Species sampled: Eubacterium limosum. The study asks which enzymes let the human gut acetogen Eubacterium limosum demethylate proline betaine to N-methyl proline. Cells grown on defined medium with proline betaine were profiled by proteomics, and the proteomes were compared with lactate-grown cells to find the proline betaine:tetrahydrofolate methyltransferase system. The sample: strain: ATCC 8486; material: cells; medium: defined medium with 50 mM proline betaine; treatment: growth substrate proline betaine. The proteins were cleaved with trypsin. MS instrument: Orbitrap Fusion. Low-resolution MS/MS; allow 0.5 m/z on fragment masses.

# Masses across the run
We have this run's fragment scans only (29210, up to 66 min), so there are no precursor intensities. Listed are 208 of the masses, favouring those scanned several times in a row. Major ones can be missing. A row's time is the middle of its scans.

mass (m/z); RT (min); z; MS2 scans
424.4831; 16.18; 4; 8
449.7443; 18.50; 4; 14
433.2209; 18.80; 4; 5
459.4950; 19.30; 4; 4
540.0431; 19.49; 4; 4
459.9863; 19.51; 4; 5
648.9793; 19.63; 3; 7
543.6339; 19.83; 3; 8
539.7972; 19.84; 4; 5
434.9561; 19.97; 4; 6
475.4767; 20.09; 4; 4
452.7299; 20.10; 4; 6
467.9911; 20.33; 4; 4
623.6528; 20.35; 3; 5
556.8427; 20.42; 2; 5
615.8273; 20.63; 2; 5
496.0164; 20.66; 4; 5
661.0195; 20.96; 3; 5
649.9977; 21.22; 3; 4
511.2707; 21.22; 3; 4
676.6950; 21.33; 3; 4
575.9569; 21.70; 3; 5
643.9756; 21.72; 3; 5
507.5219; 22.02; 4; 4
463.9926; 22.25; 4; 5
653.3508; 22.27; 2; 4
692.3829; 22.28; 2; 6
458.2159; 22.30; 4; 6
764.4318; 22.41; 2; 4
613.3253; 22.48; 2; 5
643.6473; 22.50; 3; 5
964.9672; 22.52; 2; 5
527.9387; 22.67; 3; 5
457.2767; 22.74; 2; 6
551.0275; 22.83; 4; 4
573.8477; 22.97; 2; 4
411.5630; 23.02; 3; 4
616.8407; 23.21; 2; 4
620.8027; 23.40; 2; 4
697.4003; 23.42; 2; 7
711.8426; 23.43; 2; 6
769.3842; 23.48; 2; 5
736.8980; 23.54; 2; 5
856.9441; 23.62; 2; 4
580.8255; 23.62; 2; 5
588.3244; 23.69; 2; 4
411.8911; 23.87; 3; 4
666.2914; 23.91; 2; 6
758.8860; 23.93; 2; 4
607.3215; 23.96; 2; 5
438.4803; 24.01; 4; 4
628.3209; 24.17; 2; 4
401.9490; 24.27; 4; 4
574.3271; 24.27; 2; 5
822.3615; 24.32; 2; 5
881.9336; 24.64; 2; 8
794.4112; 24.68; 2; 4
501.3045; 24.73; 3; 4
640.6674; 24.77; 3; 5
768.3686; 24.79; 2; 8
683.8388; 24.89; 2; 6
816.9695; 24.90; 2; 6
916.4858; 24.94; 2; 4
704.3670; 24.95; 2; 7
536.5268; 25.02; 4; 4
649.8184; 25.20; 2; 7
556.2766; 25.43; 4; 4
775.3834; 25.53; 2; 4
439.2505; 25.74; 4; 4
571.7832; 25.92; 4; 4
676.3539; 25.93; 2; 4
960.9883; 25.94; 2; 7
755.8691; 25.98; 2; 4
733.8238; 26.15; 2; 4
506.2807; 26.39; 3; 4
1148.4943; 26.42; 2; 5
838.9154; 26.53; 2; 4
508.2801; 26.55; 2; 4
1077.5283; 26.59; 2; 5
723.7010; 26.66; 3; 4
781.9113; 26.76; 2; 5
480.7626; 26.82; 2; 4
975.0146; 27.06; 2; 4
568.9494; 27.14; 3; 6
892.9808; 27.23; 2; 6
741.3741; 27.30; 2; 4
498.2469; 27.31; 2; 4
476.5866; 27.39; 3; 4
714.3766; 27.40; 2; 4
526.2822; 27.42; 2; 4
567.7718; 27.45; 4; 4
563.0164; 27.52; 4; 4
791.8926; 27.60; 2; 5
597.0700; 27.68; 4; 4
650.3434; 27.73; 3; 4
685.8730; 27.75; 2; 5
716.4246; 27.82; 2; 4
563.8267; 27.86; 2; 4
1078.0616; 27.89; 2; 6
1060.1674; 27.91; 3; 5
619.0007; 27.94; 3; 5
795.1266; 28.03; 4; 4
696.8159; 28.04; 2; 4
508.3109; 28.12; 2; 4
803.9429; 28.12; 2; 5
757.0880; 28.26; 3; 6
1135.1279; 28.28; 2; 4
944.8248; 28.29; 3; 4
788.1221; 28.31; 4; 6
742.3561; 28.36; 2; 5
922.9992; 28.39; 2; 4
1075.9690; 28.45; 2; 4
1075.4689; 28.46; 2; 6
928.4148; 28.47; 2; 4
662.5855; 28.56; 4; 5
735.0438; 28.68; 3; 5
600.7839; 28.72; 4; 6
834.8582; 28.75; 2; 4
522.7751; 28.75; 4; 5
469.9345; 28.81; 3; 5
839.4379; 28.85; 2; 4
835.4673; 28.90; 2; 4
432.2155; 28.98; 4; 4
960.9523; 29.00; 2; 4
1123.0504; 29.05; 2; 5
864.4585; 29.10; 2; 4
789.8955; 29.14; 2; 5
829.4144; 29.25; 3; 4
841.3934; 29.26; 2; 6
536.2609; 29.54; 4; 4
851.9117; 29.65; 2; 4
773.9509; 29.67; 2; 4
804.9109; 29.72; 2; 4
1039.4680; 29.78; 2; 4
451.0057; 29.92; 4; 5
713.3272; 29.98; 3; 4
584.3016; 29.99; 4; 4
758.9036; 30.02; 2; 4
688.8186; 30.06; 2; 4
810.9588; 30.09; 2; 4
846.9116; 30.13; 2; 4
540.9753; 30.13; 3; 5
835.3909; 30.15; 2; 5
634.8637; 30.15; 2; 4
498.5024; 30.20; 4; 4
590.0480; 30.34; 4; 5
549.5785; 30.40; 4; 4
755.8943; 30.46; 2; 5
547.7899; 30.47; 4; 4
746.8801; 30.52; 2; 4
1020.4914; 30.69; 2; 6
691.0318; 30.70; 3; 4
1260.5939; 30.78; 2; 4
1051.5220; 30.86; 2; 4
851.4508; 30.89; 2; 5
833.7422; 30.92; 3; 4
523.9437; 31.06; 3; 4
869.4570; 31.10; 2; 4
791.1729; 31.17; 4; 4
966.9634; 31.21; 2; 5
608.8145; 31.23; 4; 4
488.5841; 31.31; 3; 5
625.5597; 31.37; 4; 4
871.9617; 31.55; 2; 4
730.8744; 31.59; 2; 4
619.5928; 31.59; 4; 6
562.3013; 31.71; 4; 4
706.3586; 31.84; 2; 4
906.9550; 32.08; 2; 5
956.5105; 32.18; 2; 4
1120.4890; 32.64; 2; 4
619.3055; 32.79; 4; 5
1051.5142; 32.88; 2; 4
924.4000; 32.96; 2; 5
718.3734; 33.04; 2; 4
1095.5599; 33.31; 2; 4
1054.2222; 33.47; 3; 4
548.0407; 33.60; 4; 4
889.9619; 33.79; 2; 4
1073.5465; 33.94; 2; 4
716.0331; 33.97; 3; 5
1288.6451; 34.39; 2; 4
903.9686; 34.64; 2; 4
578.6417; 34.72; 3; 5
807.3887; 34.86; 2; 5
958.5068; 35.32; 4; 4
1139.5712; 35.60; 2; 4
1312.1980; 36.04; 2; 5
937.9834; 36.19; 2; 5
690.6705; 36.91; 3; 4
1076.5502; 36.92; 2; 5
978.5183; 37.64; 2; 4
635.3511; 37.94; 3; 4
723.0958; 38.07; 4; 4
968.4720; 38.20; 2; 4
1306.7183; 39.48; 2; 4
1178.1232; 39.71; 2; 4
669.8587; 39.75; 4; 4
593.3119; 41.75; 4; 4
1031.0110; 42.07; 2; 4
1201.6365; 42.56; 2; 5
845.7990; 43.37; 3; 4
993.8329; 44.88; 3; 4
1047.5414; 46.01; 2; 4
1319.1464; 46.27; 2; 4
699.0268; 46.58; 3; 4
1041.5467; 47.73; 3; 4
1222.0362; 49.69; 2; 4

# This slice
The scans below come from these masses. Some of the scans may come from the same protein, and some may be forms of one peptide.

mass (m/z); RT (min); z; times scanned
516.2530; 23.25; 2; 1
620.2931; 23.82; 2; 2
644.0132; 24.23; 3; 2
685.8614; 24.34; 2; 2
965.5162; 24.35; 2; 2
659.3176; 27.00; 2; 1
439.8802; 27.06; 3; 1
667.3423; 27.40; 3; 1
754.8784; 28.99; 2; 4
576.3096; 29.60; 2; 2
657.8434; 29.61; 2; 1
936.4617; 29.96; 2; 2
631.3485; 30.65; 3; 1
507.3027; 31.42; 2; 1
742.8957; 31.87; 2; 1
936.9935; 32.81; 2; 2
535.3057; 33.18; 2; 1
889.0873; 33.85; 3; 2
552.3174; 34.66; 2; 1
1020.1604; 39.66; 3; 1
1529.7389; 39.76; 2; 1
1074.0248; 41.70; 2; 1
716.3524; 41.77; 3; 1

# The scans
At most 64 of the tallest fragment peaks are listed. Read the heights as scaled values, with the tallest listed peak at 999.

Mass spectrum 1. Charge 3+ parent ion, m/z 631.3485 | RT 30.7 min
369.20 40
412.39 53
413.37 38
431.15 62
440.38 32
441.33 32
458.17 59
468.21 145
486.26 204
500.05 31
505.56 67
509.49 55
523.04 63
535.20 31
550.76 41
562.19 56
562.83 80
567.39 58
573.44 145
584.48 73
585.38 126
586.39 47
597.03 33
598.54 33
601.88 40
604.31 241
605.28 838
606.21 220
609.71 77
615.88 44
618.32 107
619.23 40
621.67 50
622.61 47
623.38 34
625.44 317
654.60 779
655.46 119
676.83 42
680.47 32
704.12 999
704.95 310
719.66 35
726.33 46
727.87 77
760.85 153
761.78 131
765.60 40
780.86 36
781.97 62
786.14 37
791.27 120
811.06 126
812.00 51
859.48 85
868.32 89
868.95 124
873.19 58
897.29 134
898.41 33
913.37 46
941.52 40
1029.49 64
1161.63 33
Putative peptide: VGDTLVGQIGEIHPMVVK
Conf.: very high
Other possibilities: none in contention
Source protein: Phenylalanine--tRNA ligase beta subunit (pheT, A0AAC9W4F7)
Fragment ions: 468.21 is b5-H2O, 486.26 is b5, 505.56 is y9 2+, 567.39 is b6-H2O, 573.44 is y5, 585.38 is b6, 586.39 is b6 isotope, 625.44 is parent-H2O 3+, 654.60 is y12 2+, 704.12 is y13 2+, 760.85 is y14 2+, 811.06 is y15 2+, 859.48 is y16-H2O 2+, 868.95 is y16 2+, 897.29 is y17 2+

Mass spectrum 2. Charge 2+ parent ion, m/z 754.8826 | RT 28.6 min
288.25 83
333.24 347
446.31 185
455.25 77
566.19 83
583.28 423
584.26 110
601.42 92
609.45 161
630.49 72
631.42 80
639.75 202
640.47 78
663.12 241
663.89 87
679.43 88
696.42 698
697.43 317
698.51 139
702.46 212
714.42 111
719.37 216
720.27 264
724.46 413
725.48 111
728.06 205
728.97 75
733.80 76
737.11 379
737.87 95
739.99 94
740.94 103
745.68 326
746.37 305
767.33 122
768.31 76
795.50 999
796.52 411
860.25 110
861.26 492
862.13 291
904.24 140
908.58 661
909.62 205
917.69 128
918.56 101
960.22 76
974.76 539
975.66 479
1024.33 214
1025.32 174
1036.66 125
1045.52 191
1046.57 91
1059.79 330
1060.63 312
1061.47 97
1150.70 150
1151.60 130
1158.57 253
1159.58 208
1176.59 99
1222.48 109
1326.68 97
Putative peptide: ETQNQIADYLSVK
Conf.: very high
Other possibilities: none in contention
Source protein: Phenylalanine--tRNA ligase beta subunit (pheT, A0AAC9W4F7)
Fragment ions: 333.24 is y3, 446.31 is y4, 455.25 is b4-H2O, 583.28 is b5-H2O, 601.42 is b5, 609.45 is y5, 696.42 is b6-H2O, 697.43 is b6-H2O isotope, 714.42 is b6, 724.46 is y6, 725.48 is y6 isotope, 745.68 is parent-H2O 2+, 767.33 is b7-H2O, 795.50 is y7, 796.52 is y7 isotope, 908.58 is y8, 909.62 is y8 isotope, 1036.66 is y9, 1045.52 is b9-H2O, 1046.57 is b9-H2O isotope, 1150.70 is y10, 1151.60 is y10 isotope, 1158.57 is b10-H2O, 1176.59 is b10

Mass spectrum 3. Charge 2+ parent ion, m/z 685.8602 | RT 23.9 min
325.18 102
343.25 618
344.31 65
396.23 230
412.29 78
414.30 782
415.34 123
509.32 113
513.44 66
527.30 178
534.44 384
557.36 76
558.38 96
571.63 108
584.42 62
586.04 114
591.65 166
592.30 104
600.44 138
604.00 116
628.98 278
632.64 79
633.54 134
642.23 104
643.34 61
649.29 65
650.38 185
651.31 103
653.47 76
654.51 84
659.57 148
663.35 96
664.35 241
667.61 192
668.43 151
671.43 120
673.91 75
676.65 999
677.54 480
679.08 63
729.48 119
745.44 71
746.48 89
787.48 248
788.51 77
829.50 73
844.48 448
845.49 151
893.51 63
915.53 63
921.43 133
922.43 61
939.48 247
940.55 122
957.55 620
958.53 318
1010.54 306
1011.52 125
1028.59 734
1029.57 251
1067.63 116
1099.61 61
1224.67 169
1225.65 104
Putative peptide: EAAAALDESVAPVK
Conf.: very high
Other possibilities: none in contention
Source protein: Phenylalanine--tRNA ligase beta subunit (pheT, A0AAC9W4F7)
Fragment ions: 325.18 is b4-H2O, 343.25 is y3 or b4, 396.23 is b5-H2O, 414.30 is y4, 415.34 is y4 isotope, 509.32 is b6-H2O, 513.44 is y5, 527.30 is b6, 586.04 is y12 2+, 600.44 is y6, 642.23 is b7, 676.65 is parent-H2O 2+, 729.48 is y7, 844.48 is y8, 845.49 is y8 isotope, 939.48 is b10-H2O, 957.55 is y9, 958.53 is y9 isotope, 1010.54 is b11-H2O, 1011.52 is b11-H2O isotope, 1028.59 is y10, 1029.57 is y10 isotope, 1099.61 is y11, 1224.67 is b13, 1225.65 is b13 isotope

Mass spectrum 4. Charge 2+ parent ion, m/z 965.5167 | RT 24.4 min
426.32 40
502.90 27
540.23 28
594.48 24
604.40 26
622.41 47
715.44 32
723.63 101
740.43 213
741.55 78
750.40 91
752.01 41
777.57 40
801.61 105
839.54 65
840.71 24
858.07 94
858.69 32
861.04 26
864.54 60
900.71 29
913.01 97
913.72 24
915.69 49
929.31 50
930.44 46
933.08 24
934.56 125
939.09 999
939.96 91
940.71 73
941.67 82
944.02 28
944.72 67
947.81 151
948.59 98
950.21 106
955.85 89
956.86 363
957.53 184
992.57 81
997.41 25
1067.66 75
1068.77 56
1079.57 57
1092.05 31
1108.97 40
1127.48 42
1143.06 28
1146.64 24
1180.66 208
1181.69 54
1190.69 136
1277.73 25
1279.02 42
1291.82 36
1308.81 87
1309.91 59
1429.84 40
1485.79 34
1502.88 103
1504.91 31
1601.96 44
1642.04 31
Putative peptide: NTLVGHQLEVVSLNHNR
Conf.: very high
Other possibilities: none in contention
Source protein: Phenylalanine--tRNA ligase beta subunit (pheT, A0AAC9W4F7)
Fragment ions: 426.32 is y3, 540.23 is y4, 594.48 is a6, 604.40 is b6-H2O, 622.41 is b6, 723.63 is y12 2+, 740.43 is y6, 741.55 is y6 isotope, 750.40 is b7, 752.01 is y13 2+, 801.61 is y14 2+, 839.54 is y7, 840.71 is y7 isotope, 858.07 is y15 2+, 956.86 is parent-H2O 2+, 992.57 is b9, 1067.66 is y9, 1068.77 is y9 isotope, 1180.66 is y10, 1181.69 is y10 isotope, 1190.69 is b11, 1277.73 is b12, 1308.81 is y11, 1309.91 is y11 isotope, 1485.79 is y13-NH3, 1502.88 is y13, 1504.91 is b14, 1601.96 is y14, 1642.04 is b15

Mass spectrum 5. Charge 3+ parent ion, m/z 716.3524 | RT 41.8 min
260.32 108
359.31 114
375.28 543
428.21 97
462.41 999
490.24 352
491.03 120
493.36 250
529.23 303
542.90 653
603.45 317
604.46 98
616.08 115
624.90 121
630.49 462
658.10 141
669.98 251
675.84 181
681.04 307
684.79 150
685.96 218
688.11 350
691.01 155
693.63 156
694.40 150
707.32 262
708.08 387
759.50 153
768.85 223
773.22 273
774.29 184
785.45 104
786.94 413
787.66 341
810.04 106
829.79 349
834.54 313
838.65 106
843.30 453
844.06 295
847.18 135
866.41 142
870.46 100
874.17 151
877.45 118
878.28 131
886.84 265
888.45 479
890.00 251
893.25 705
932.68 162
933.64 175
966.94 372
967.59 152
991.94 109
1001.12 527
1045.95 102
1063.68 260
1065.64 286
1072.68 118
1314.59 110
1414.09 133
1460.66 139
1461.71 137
Putative peptide: TLTDDDINPVMDEILSDLK
Conf.: very high
Other possibilities: none in contention
Source protein: Phenylalanine--tRNA ligase beta subunit (pheT, A0AAC9W4F7)
Fragment ions: 260.32 is y2, 375.28 is y3, 462.41 is y4, 493.36 is b9 2+, 542.90 is b10 2+, 630.49 is y11 2+, 786.94 is b14 2+, 834.54 is b15-H2O 2+, 843.30 is b15 2+, 870.46 is b8-H2O, 886.84 is b16 2+, 888.45 is b8, 932.68 is y8, 966.94 is y17 2+, 1001.12 is b18 2+, 1063.68 is y9

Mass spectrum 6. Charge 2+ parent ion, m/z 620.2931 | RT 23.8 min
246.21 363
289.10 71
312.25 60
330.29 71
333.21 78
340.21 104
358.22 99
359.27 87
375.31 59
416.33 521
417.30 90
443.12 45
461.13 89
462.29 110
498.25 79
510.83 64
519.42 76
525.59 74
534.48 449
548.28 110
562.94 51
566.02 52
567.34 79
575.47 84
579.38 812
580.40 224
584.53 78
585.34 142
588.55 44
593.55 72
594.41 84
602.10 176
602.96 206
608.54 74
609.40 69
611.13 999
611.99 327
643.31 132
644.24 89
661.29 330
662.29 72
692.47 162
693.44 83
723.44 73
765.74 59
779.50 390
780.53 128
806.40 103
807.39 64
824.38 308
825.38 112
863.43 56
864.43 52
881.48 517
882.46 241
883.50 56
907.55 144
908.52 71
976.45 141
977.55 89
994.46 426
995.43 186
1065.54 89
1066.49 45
Putative peptide: GDC[Carbamidomethyl]QSIYGIAR
Conf.: very high
Other possibilities: none in contention
Source protein: Phenylalanine--tRNA ligase beta subunit (pheT, A0AAC9W4F7)
Fragment ions: 246.21 is y2, 333.21 is b3, 359.27 is y3, 416.33 is y4, 417.30 is y4 isotope, 443.12 is b4-H2O, 461.13 is b4, 534.48 is y9 2+, 548.28 is b5, 579.38 is y5, 580.40 is y5 isotope, 611.13 is parent-H2O 2+, 643.31 is b6-H2O, 661.29 is b6, 662.29 is b6 isotope, 692.47 is y6, 693.44 is y6 isotope, 779.50 is y7, 780.53 is y7 isotope, 806.40 is b7-H2O, 824.38 is b7, 825.38 is b7 isotope, 863.43 is b8-H2O, 881.48 is b8, 882.46 is b8 isotope, 907.55 is y8, 908.52 is y8 isotope, 976.45 is b9-H2O, 977.55 is b9-H2O isotope, 994.46 is b9, 995.43 is b9 isotope, 1065.54 is b10, 1066.49 is b10 isotope

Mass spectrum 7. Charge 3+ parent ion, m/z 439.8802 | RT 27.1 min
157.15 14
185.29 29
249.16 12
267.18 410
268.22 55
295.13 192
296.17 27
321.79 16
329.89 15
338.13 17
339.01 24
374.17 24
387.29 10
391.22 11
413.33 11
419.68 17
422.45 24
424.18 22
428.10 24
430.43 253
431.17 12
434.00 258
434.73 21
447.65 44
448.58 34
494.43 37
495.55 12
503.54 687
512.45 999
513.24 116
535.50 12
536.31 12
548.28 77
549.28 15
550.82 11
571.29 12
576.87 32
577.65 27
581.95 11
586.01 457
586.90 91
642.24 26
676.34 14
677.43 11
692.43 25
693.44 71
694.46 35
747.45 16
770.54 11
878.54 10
Putative peptide: FFEFAQTYHK
Conf.: very high
Other possibilities: none in contention
Source protein: Phenylalanine--tRNA ligase beta subunit (pheT, A0AAC9W4F7)
Fragment ions: 267.18 is a2, 295.13 is b2, 339.01 is y5 2+, 374.17 is y6 2+, 424.18 is b3, 434.00 is parent-H2O 3+, 447.65 is y7 2+, 512.45 is y8 2+, 548.28 is y4, 549.28 is y4 isotope, 576.87 is y9-H2O 2+, 586.01 is y9 2+, 642.24 is b5

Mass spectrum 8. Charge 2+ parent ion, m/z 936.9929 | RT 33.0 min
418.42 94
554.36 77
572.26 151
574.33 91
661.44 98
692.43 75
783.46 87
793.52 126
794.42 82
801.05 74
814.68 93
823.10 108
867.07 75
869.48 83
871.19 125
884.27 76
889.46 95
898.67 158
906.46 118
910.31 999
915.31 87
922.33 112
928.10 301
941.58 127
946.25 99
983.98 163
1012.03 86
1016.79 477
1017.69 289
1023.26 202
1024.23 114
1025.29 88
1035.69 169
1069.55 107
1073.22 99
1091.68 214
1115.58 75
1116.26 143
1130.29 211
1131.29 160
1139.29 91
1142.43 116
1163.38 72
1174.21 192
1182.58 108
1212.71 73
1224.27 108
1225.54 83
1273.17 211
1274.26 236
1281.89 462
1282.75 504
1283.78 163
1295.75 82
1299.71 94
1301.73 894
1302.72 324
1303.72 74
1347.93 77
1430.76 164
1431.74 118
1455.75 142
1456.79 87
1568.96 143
Putative peptide: VETIEPISDEVSGVITGK
Conf.: very high
Other possibilities: none in contention
Source protein: Phenylalanine--tRNA ligase beta subunit (pheT, A0AAC9W4F7)
Fragment ions: 418.42 is y4, 554.36 is b5-H2O, 572.26 is b5, 574.33 is y6, 661.44 is y7, 823.10 is y16 2+, 869.48 is b8, 889.46 is y9, 928.10 is parent-H2O 2+, 1091.68 is y11, 1212.71 is b11, 1299.71 is b12, 1301.73 is y13, 1302.72 is y13 isotope, 1430.76 is y14, 1431.74 is y14 isotope, 1455.75 is b14, 1456.79 is b14 isotope, 1568.96 is b15

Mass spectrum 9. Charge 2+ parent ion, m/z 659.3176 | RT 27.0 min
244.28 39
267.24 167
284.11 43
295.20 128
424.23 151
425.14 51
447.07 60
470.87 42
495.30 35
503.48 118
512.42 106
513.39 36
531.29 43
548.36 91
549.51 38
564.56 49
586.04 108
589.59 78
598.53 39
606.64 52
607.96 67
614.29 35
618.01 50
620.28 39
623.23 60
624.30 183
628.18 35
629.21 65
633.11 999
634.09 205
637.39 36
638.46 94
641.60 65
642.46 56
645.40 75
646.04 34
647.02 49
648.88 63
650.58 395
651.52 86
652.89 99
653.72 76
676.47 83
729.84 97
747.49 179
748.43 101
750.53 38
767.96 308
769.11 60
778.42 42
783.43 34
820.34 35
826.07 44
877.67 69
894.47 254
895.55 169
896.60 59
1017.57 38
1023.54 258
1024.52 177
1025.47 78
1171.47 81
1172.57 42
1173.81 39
Same neutral mass as scan 7, in a different charge state and at about the same time. Shared peaks include that scan's b2, b3, y4, y8 2+ and y9 2+.
Putative peptide: FFEFAQTYHK
Conf.: very high
Other possibilities: none in contention
Source protein: Phenylalanine--tRNA ligase beta subunit (pheT, A0AAC9W4F7)
Fragment ions: 267.24 is a2 or y2-NH3, 284.11 is y2, 295.20 is b2, 424.23 is b3, 425.14 is b3 isotope, 503.48 is y8-H2O 2+, 512.42 is y8 2+, 531.29 is y4-NH3, 548.36 is y4, 549.51 is y4 isotope, 586.04 is y9 2+, 624.30 is b5-H2O, 650.58 is parent-H2O 2+, 676.47 is y5, 747.49 is y6, 748.43 is y6 isotope, 894.47 is y7, 895.55 is y7 isotope, 1017.57 is b8-NH3, 1023.54 is y8, 1024.52 is y8 isotope, 1171.47 is b9, 1172.57 is b9 isotope

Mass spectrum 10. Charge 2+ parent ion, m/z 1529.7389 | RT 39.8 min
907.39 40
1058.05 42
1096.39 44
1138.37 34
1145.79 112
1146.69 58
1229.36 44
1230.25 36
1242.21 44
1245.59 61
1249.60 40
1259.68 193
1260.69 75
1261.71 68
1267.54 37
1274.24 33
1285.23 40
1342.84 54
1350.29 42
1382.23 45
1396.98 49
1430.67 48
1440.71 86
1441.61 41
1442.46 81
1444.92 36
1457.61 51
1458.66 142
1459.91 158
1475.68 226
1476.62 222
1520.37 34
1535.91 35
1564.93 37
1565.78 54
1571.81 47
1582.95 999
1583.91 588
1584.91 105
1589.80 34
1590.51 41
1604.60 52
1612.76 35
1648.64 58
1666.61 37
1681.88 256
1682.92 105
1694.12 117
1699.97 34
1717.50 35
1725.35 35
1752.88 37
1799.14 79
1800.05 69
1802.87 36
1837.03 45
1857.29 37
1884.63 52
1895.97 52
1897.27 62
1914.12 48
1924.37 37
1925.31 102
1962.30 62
Putative peptide: INALNMDC[Carbamidomethyl]SDELVPLINPLGEENSIMR with an M+1 precursor
Conf.: low
Other possibilities: none in contention
Source protein: Phenylalanine--tRNA ligase beta subunit (pheT, A0AAC9W4F7), if the peptide is right
Fragment ions: 1145.79 is y10, 1146.69 is y10 isotope, 1245.59 is b11-H2O, 1259.68 is y11, 1260.69 is y11 isotope, 1457.61 is b13-H2O, 1458.66 is b13-NH3, 1475.68 is b13, 1476.62 is b13 isotope, 1520.37 is parent-H2O 2+, 1564.93 is y14-H2O, 1582.95 is y14, 1583.91 is y14 isotope, 1681.88 is y15, 1682.92 is y15 isotope, 1799.14 is b16, 1800.05 is b16 isotope, 1895.97 is b17-NH3

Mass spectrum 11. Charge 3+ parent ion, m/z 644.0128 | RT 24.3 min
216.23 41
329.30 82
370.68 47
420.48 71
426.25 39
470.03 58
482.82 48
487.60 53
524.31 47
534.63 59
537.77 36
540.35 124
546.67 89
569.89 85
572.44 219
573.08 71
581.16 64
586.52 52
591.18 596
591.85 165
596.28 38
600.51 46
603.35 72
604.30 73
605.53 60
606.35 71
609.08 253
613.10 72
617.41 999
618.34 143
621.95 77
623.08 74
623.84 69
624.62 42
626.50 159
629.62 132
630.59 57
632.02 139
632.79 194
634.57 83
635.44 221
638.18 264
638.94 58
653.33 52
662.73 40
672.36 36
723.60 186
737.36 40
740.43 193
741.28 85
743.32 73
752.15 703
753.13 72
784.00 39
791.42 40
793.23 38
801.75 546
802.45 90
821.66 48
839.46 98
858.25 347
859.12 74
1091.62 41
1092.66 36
The same neutral mass as scan 4, in a different charge state and at about the same time. Recurring here: that scan's y3, y4, y6, y7, y12 2+, y13 2+, y14 2+ and y15 2+.
Putative peptide: NTLVGHQLEVVSLNHNR
Conf.: very high
Other possibilities: none in contention
Source protein: Phenylalanine--tRNA ligase beta subunit (pheT, A0AAC9W4F7)
Fragment ions: 216.23 is b2, 329.30 is b3, 426.25 is y3, 470.03 is y8 2+, 540.35 is y4, 546.67 is b10 2+, 572.44 is y15 3+, 591.18 is y10 2+, 604.30 is b6-H2O, 635.44 is y5-H2O, 638.18 is parent-H2O 3+, 653.33 is y5, 723.60 is y12 2+, 740.43 is y6, 741.28 is y6 isotope, 752.15 is y13 2+, 801.75 is y14 2+, 839.46 is y7, 858.25 is y15 2+, 1091.62 is b10, 1092.66 is b10 isotope

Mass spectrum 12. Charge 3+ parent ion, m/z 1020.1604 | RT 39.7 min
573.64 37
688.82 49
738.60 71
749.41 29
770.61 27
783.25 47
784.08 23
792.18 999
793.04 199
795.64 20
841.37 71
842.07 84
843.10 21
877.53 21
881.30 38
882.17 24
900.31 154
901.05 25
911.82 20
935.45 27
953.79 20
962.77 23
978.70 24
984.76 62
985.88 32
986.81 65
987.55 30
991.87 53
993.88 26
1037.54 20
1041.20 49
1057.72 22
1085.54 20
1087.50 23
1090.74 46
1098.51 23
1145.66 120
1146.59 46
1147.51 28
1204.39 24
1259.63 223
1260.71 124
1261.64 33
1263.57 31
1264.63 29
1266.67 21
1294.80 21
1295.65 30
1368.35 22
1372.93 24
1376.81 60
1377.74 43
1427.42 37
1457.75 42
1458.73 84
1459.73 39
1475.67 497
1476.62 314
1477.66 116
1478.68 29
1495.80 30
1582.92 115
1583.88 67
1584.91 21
Putative peptide: INALNMDC[Carbamidomethyl]SDELVPLINPLGEENSIMR with an M+1 precursor
Conf.: high
Other possibilities: none in contention
Source protein: Phenylalanine--tRNA ligase beta subunit (pheT, A0AAC9W4F7)
Fragment ions: 738.60 is b13 2+, 749.41 is y6, 792.18 is y14 2+, 900.31 is b16 2+, 935.45 is y8, 962.77 is y17 2+, 1090.74 is b20 2+, 1145.66 is y10, 1146.59 is y10 isotope, 1259.63 is y11, 1260.71 is y11 isotope, 1263.57 is b11, 1264.63 is b11 isotope, 1266.67 is y22 2+, 1372.93 is y12, 1457.75 is b13-H2O, 1458.73 is b13-NH3, 1459.73 is b13-NH3 isotope, 1475.67 is b13, 1476.62 is b13 isotope, 1582.92 is y14, 1583.88 is y14 isotope

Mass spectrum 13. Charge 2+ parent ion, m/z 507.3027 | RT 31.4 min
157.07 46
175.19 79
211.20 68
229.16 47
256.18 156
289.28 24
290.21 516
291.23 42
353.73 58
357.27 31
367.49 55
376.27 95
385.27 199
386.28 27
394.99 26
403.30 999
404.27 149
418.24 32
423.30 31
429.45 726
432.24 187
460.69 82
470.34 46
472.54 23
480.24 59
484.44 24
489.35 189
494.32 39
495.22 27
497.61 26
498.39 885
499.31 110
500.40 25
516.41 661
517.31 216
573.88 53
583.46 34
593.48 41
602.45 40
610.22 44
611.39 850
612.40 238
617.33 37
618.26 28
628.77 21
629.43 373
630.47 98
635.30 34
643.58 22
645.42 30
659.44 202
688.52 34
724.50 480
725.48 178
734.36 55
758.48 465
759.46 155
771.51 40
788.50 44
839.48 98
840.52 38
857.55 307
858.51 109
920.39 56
Putative peptide: GVVELLIDR
Conf.: low
Other possibilities: GVVELLLDR [low]
Leucine and isoleucine cannot be told apart here.
Source protein: Phenylalanine--tRNA ligase beta subunit (pheT, A0AAC9W4F7)
Fragment ions under the best match: 175.19 is y1, 256.18 is b3, 290.21 is y2, 357.27 is a4, 385.27 is b4, 403.30 is y3, 404.27 is y3 isotope, 429.45 is y7 2+, 480.24 is b5-H2O, 516.41 is y4, 517.31 is y4 isotope, 583.46 is a6, 593.48 is b6-H2O, 611.39 is b6, 629.43 is y5, 630.47 is y5 isotope, 724.50 is b7, 725.48 is b7 isotope, 758.48 is y6, 759.46 is y6 isotope, 839.48 is b8, 857.55 is y7, 858.51 is y7 isotope

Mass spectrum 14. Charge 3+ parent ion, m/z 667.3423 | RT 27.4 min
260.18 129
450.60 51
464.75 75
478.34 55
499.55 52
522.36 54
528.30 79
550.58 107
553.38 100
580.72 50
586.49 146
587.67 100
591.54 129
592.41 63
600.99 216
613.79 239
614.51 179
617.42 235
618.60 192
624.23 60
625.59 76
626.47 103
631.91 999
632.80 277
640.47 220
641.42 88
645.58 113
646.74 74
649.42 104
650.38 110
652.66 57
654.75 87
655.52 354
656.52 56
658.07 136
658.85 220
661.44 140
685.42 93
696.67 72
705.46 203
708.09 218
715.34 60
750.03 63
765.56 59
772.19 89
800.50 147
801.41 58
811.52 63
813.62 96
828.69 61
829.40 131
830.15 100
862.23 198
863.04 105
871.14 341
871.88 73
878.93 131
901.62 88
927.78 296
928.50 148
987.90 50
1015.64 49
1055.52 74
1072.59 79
Putative peptide: KHLVISSYGNTDYFDIK
Conf.: very high
Other possibilities: none in contention
Source protein: Phenylalanine--tRNA ligase beta subunit (pheT, A0AAC9W4F7)
Fragment ions: 260.18 is y2, 464.75 is b8 2+, 478.34 is b4, 522.36 is y4, 550.58 is b10 2+, 591.54 is b5, 592.41 is b5 isotope, 600.99 is b11 2+, 649.42 is b12-H2O 2+, 685.42 is y5, 705.46 is y12 2+, 765.56 is b7, 800.50 is y6, 801.41 is y6 isotope, 811.52 is y14 2+, 813.62 is b14 2+, 871.14 is b15 2+, 901.62 is y7, 927.78 is b16 2+ or y16-H2O 2+, 928.50 is b8, 1015.64 is y8, 1055.52 is y9-NH3, 1072.59 is y9

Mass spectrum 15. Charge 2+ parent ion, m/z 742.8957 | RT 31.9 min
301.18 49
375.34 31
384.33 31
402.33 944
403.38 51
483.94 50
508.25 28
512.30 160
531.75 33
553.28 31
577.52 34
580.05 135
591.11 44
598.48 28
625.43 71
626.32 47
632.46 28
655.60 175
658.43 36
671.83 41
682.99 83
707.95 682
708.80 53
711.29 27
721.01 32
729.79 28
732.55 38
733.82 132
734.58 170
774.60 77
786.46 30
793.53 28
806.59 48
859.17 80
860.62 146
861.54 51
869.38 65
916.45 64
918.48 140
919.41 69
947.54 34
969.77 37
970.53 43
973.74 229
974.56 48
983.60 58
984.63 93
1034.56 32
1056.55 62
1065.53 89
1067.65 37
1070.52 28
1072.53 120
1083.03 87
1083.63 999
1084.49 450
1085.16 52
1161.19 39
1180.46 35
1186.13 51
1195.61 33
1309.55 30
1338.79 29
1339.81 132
Putative peptide: DIALVLDEDVPASK
Conf.: very high
Other possibilities: none in contention
Source protein: Phenylalanine--tRNA ligase beta subunit (pheT, A0AAC9W4F7)
Fragment ions: 384.33 is y4-H2O, 402.33 is y4, 403.38 is y4 isotope, 512.30 is b5, 598.48 is y6-H2O, 625.43 is b6, 733.82 is parent-H2O 2+, 860.62 is y8, 861.54 is y8 isotope, 869.38 is b8, 973.74 is y9, 974.56 is y9 isotope, 984.63 is b9, 1065.53 is b10-H2O, 1072.53 is y10, 1083.63 is b10, 1084.49 is b10 isotope, 1338.79 is b13

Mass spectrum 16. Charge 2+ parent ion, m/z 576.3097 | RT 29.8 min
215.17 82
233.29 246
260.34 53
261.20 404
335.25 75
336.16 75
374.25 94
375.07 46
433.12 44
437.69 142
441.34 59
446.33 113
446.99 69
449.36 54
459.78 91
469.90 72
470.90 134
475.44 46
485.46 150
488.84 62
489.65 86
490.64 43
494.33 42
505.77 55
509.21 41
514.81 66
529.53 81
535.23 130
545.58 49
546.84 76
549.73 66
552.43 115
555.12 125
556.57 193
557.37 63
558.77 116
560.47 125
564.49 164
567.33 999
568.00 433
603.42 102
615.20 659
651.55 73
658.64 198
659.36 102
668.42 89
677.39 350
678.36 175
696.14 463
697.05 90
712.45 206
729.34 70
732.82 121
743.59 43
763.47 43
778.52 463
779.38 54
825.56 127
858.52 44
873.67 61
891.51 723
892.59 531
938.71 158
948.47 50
Putative peptide: LFLTVENMGK
Conf.: very high
Other possibilities: none in contention
Source protein: Phenylalanine--tRNA ligase beta subunit (pheT, A0AAC9W4F7)
Fragment ions: 233.29 is a2, 261.20 is b2, 335.25 is y3, 374.25 is b3, 446.33 is y8 2+, 449.36 is y4, 475.44 is b4, 567.33 is parent-H2O 2+, 659.36 is y6-H2O, 677.39 is y6, 678.36 is y6 isotope, 778.52 is y7, 779.38 is y7 isotope, 891.51 is y8, 892.59 is y8 isotope, 948.47 is b8

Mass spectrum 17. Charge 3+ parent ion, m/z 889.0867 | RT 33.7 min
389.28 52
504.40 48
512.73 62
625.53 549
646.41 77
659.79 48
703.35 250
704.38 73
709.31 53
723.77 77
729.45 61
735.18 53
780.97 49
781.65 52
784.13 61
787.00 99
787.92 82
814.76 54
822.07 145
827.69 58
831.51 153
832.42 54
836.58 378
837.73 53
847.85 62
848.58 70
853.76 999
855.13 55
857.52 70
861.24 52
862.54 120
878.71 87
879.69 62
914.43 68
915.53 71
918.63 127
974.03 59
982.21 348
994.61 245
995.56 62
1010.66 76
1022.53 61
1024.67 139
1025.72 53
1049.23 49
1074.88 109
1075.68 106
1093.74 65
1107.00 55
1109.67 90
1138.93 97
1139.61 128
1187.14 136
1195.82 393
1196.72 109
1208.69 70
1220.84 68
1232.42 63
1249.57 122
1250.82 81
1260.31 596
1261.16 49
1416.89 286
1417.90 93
Putative peptide: AHDTGIMENVELFDVYQGEQIEK
Conf.: very high
Other possibilities: none in contention
Source protein: Phenylalanine--tRNA ligase beta subunit (pheT, A0AAC9W4F7)
Fragment ions: 389.28 is y3, 646.41 is y5, 703.35 is y6, 704.38 is y6 isotope, 729.45 is b13 2+, 735.18 is y12 2+, 787.00 is b14 2+, 831.51 is y7, 832.42 is y7 isotope, 836.58 is b15 2+, 982.21 is b17 2+, 994.61 is y8, 995.56 is y8 isotope, 1010.66 is b18 2+, 1074.88 is b19 2+, 1093.74 is y9, 1138.93 is b20 2+, 1195.82 is b21 2+, 1208.69 is y10, 1260.31 is b22 2+

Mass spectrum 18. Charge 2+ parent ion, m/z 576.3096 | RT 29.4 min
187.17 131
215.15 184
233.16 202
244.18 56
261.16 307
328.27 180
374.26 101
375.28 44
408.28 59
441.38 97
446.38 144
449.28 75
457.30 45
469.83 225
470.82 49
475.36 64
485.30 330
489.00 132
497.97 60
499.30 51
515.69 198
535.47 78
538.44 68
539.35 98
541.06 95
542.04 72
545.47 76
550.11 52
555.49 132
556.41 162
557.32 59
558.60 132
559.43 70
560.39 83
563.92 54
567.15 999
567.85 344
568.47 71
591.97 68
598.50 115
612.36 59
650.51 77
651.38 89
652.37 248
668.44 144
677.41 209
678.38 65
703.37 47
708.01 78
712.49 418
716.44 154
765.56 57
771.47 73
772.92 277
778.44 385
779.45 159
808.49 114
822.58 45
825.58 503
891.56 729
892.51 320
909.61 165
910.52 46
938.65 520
The same precursor as scan 16 and at about the same time. The peaks in common include scan 16's b2, b3, b4, y4, y6, y7, y8 and y8 2+.
Putative peptide: LFLTVENMGK
Conf.: high
Other possibilities: none in contention
Source protein: Phenylalanine--tRNA ligase beta subunit (pheT, A0AAC9W4F7)
Fragment ions: 187.17 is y2-NH3, 233.16 is a2, 261.16 is b2, 374.26 is b3, 446.38 is y8 2+, 449.28 is y4, 457.30 is b4-H2O, 475.36 is b4, 556.41 is b5-H2O, 557.32 is b5-H2O isotope, 560.39 is y5-H2O, 567.15 is parent-H2O 2+, 677.41 is y6, 678.38 is y6 isotope, 703.37 is b6, 778.44 is y7, 779.45 is y7 isotope, 891.56 is y8, 892.51 is y8 isotope

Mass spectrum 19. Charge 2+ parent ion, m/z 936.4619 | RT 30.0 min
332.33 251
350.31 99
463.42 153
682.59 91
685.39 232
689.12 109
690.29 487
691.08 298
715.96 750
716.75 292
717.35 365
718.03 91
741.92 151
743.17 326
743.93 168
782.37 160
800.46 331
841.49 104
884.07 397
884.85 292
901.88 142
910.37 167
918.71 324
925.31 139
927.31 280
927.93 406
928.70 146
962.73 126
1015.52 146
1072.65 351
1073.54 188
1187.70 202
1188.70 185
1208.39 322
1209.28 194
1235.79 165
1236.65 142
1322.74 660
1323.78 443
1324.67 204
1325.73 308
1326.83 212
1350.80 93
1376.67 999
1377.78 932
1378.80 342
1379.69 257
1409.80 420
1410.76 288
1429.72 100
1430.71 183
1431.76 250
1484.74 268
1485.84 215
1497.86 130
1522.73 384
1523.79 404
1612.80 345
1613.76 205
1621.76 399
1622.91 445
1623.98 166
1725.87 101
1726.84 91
Against scan 14, the neutral mass is about 128.10 Da lighter. The peaks in common include scan 14's y5 and y8. Moved by the same mass: that scan's b4 to 350.31 (b3 here), b5 to 463.42 (b4 here).
Putative peptide: HLVISSYGNTDYFDIK
Conf.: very high
Other possibilities: none in contention
Source protein: Phenylalanine--tRNA ligase beta subunit (pheT, A0AAC9W4F7)
Fragment ions: 332.33 is b3-H2O, 350.31 is b3, 463.42 is b4, 685.39 is y5, 782.37 is b7-H2O or y6-H2O, 800.46 is y6 or b7, 927.93 is parent-H2O 2+, 1015.52 is y8, 1072.65 is y9 or b10, 1187.70 is b11, 1188.70 is b11 isotope, 1235.79 is y10, 1236.65 is y10 isotope, 1322.74 is y11, 1323.78 is y11 isotope, 1350.80 is b12, 1409.80 is y12, 1410.76 is y12 isotope, 1497.86 is b13, 1522.73 is y13, 1523.79 is y13 isotope, 1612.80 is b14, 1613.76 is b14 isotope, 1621.76 is y14, 1622.91 is y14 isotope, 1725.87 is b15, 1726.84 is b15 isotope

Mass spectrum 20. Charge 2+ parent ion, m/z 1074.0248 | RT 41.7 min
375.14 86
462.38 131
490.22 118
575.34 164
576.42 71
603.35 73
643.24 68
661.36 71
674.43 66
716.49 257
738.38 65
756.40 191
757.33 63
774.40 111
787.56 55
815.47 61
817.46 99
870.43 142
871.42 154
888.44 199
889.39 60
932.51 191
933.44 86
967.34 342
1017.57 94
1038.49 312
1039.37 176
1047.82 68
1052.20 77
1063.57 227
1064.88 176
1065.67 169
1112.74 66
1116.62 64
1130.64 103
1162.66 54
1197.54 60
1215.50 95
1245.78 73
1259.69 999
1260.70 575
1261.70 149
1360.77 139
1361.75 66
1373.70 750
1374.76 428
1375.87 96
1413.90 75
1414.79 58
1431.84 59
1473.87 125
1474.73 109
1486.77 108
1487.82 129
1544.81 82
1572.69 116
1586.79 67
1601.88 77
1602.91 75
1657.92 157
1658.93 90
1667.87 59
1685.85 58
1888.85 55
Same neutral mass as scan 5, at another charge and at about the same time. Recurring here: that scan's b8, y3, y4, y8 and y9.
Putative peptide: TLTDDDINPVMDEILSDLK
Conf.: very high
Other possibilities: none in contention
Source protein: Phenylalanine--tRNA ligase beta subunit (pheT, A0AAC9W4F7)
Fragment ions: 375.14 is y3, 462.38 is y4, 575.34 is y5, 576.42 is y5 isotope, 643.24 is b6-H2O, 661.36 is b6, 756.40 is b7-H2O, 774.40 is b7, 817.46 is y7, 870.43 is b8-H2O, 871.42 is b8-NH3, 888.44 is b8, 889.39 is b8 isotope, 932.51 is y8, 933.44 is y8 isotope, 967.34 is y17 2+ or b9-H2O, 1063.57 is y9, 1064.88 is parent-H2O 2+, 1162.66 is y10, 1197.54 is b11-H2O, 1215.50 is b11, 1259.69 is y11, 1260.70 is y11 isotope, 1373.70 is y12, 1374.76 is y12 isotope, 1486.77 is y13, 1572.69 is b14, 1601.88 is y14, 1602.91 is y14 isotope, 1667.87 is b15-H2O, 1685.85 is b15

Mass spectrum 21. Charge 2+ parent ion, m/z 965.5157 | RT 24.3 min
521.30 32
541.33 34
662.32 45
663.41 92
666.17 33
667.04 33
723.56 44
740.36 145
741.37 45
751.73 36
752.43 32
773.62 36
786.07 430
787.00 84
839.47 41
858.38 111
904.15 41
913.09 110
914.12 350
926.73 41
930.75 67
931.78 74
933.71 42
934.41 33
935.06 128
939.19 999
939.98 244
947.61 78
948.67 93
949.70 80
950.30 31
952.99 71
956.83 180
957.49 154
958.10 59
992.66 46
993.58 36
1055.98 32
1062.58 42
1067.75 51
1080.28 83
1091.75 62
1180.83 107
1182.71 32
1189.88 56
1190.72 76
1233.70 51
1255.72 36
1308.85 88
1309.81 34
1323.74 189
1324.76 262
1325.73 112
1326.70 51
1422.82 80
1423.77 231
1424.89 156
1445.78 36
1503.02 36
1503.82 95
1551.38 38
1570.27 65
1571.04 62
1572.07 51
Same neutral mass as scan 11, in a different charge state and at about the same time. Shared peaks include scan 11's b10, y6, y7 and y15 2+.
Putative peptide: NTLVGHQLEVVSLNHNR
Conf.: high
Other possibilities: none in contention
Source protein: Phenylalanine--tRNA ligase beta subunit (pheT, A0AAC9W4F7)
Fragment ions: 740.36 is y6, 741.37 is y6 isotope, 839.47 is y7, 858.38 is y15 2+, 956.83 is parent-H2O 2+, 957.49 is parent-NH3 2+, 992.66 is b9, 993.58 is b9 isotope, 1067.75 is y9, 1091.75 is b10, 1180.83 is y10, 1190.72 is b11, 1308.85 is y11, 1309.81 is y11 isotope, 1445.78 is y12, 1503.02 is y13

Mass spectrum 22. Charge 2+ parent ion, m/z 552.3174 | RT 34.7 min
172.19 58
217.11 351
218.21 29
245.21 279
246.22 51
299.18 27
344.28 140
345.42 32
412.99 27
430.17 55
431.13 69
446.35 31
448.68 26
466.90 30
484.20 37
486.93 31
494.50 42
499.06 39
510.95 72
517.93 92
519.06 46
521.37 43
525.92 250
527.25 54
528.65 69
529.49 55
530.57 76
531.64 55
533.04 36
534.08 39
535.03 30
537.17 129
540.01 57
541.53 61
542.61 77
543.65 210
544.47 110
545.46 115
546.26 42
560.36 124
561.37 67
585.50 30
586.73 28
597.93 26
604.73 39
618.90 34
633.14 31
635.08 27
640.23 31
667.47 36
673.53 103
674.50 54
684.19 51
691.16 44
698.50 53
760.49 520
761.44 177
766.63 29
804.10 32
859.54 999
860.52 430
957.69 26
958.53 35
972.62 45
Putative peptide: MLVSLNWLK
Conf.: very high
Other possibilities: none in contention
Source protein: Phenylalanine--tRNA ligase beta subunit (pheT, A0AAC9W4F7)
Fragment ions: 217.11 is a2, 245.21 is b2, 344.28 is b3, 446.35 is y3, 543.65 is parent-H2O 2+, 560.36 is y4, 673.53 is y5, 674.50 is y5 isotope, 760.49 is y6, 761.44 is y6 isotope, 859.54 is y7, 860.52 is y7 isotope, 957.69 is b8, 972.62 is y8

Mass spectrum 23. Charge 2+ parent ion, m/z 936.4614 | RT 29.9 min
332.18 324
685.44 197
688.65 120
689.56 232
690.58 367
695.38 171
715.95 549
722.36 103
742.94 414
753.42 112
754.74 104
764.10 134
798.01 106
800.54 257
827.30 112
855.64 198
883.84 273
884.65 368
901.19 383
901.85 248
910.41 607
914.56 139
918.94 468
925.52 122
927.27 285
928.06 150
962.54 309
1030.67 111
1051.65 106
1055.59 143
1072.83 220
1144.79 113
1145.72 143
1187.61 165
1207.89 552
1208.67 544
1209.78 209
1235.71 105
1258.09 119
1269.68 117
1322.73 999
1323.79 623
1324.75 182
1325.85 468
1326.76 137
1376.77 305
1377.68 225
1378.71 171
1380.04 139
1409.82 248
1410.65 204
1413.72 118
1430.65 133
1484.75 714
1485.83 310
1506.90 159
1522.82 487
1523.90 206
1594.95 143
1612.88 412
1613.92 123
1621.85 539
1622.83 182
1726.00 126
The same precursor as scan 19 and at about the same time. Recurring here: scan 19's b14, b15, y5, y10, y11, y12, y13 and y14.
Putative peptide: HLVISSYGNTDYFDIK
Conf.: very high
Other possibilities: none in contention
Source protein: Phenylalanine--tRNA ligase beta subunit (pheT, A0AAC9W4F7)
Fragment ions: 685.44 is y5, 800.54 is y6 or b7, 1055.59 is y9-NH3 or b10-NH3, 1187.61 is b11, 1235.71 is y10, 1322.73 is y11, 1323.79 is y11 isotope, 1409.82 is y12, 1410.65 is y12 isotope, 1522.82 is y13, 1523.90 is y13 isotope, 1612.88 is b14, 1613.92 is b14 isotope, 1621.85 is y14, 1622.83 is y14 isotope, 1726.00 is b15

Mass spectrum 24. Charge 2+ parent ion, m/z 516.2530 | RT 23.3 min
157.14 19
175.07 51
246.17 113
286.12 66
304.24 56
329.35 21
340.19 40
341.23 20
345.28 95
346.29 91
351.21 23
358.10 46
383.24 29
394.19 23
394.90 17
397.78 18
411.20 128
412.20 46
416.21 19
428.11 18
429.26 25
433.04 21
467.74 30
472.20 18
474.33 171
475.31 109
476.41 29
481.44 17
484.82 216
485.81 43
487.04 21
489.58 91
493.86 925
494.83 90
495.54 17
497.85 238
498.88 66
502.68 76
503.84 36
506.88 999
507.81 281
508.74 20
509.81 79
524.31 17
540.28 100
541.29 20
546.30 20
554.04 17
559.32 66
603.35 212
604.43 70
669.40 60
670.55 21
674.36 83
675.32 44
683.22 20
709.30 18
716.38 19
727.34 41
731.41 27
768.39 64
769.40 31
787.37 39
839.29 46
Putative peptide: EDLAEEVAR
Conf.: very high
Other possibilities: none in contention
Source protein: Phenylalanine--tRNA ligase beta subunit (pheT, A0AAC9W4F7)
Fragment ions: 175.07 is y1, 246.17 is y2, 340.19 is b3-H2O, 345.28 is y3, 358.10 is b3, 411.20 is b4-H2O, 412.20 is b4-H2O isotope, 429.26 is b4, 474.33 is y4, 506.88 is parent-H2O 2+, 540.28 is b5-H2O, 541.29 is b5-H2O isotope, 603.35 is y5, 604.43 is y5 isotope, 669.40 is b6-H2O, 670.55 is b6-H2O isotope, 674.36 is y6, 675.32 is y6 isotope, 768.39 is b7-H2O, 787.37 is y7

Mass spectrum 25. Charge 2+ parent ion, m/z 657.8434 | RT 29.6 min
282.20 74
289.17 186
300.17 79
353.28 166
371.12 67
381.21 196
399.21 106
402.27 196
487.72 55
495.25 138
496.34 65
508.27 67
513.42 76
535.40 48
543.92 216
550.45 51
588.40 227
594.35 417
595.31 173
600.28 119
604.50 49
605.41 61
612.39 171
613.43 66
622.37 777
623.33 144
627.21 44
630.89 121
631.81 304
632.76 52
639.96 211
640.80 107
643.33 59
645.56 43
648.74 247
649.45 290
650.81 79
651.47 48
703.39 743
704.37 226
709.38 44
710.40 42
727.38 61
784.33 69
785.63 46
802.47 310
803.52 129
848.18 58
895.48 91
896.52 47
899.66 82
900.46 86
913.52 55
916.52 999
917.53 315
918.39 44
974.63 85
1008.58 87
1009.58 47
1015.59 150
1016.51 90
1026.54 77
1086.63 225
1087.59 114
Putative peptide: EVAVNVDWINR
Conf.: very high
Other possibilities: none in contention
Source protein: Phenylalanine--tRNA ligase beta subunit (pheT, A0AAC9W4F7)
Fragment ions: 282.20 is b3-H2O, 289.17 is y2, 300.17 is b3, 381.21 is b4-H2O, 399.21 is b4, 402.27 is y3, 495.25 is b5-H2O, 508.27 is y8 2+, 513.42 is b5, 543.92 is y9 2+, 588.40 is y4, 594.35 is b6-H2O, 595.31 is b6-H2O isotope, 612.39 is b6, 613.43 is b6 isotope, 648.74 is parent-H2O 2+, 703.39 is y5, 704.37 is y5 isotope, 709.38 is b7-H2O, 727.38 is b7, 802.47 is y6, 803.52 is y6 isotope, 895.48 is b8-H2O, 913.52 is b8, 916.52 is y7, 917.53 is y7 isotope, 1008.58 is b9-H2O, 1015.59 is y8, 1016.51 is y8 isotope, 1026.54 is b9, 1086.63 is y9, 1087.59 is y9 isotope

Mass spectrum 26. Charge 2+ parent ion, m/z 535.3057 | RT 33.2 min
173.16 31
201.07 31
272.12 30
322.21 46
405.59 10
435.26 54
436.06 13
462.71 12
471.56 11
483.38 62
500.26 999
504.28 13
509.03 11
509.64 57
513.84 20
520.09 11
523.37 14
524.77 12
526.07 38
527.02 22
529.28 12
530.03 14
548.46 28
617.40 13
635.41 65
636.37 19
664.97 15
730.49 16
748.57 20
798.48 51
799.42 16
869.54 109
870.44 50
Putative peptide: SLAYSILFR
Conf.: very high
Other possibilities: none in contention
Source protein: Phenylalanine--tRNA ligase beta subunit (pheT, A0AAC9W4F7)
Fragment ions: 173.16 is a2, 201.07 is b2, 272.12 is b3, 322.21 is y2, 548.46 is y4, 748.57 is b7, 798.48 is y6, 799.42 is y6 isotope, 869.54 is y7, 870.44 is y7 isotope

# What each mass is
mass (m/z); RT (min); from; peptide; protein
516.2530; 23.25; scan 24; EDLAEEVAR; pheT
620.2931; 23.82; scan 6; GDC[Carbamidomethyl]QSIYGIAR; pheT
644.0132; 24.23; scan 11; NTLVGHQLEVVSLNHNR; pheT
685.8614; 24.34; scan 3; EAAAALDESVAPVK; pheT
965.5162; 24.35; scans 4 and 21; NTLVGHQLEVVSLNHNR; pheT
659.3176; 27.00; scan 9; FFEFAQTYHK; pheT
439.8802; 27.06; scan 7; FFEFAQTYHK; pheT
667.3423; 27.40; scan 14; KHLVISSYGNTDYFDIK; pheT
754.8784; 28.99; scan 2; ETQNQIADYLSVK; pheT
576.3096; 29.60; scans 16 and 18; LFLTVENMGK; pheT
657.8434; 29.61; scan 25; EVAVNVDWINR; pheT
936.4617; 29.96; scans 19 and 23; HLVISSYGNTDYFDIK; pheT
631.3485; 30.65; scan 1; VGDTLVGQIGEIHPMVVK; pheT
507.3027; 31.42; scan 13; GVVELLIDR (I or L uncertain); pheT
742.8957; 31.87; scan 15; DIALVLDEDVPASK; pheT
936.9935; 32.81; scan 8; VETIEPISDEVSGVITGK; pheT
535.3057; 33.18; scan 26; SLAYSILFR; pheT
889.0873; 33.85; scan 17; AHDTGIMENVELFDVYQGEQIEK; pheT
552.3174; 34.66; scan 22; MLVSLNWLK; pheT
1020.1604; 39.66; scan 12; INALNMDC[Carbamidomethyl]SDELVPLINPLGEENSIMR with an M+1 precursor; pheT
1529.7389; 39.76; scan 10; INALNMDC[Carbamidomethyl]SDELVPLINPLGEENSIMR with an M+1 precursor (uncertain); pheT, if the peptide is right
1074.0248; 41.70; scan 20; TLTDDDINPVMDEILSDLK; pheT
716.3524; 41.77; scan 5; TLTDDDINPVMDEILSDLK; pheT

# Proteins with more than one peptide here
- Scans 1, 2, 3, 4, 5, 6, 7, 8, 9, 11, 12, 13, 14, 15, 16, 17, 18, 19, 20, 21, 22, 23, 24, 25 and 26: 19 peptides of Phenylalanine--tRNA ligase beta subunit (pheT, A0AAC9W4F7). These scans cover residues 1-9, 32-49, 173-197, 203-215, 412-422, 440-449, 467-475, 529-572, 579-588, 600-625, 651-668, 708-721, 728-750, 754-762 and 767-785 of its 794 residues. Scan 10 may belong here too.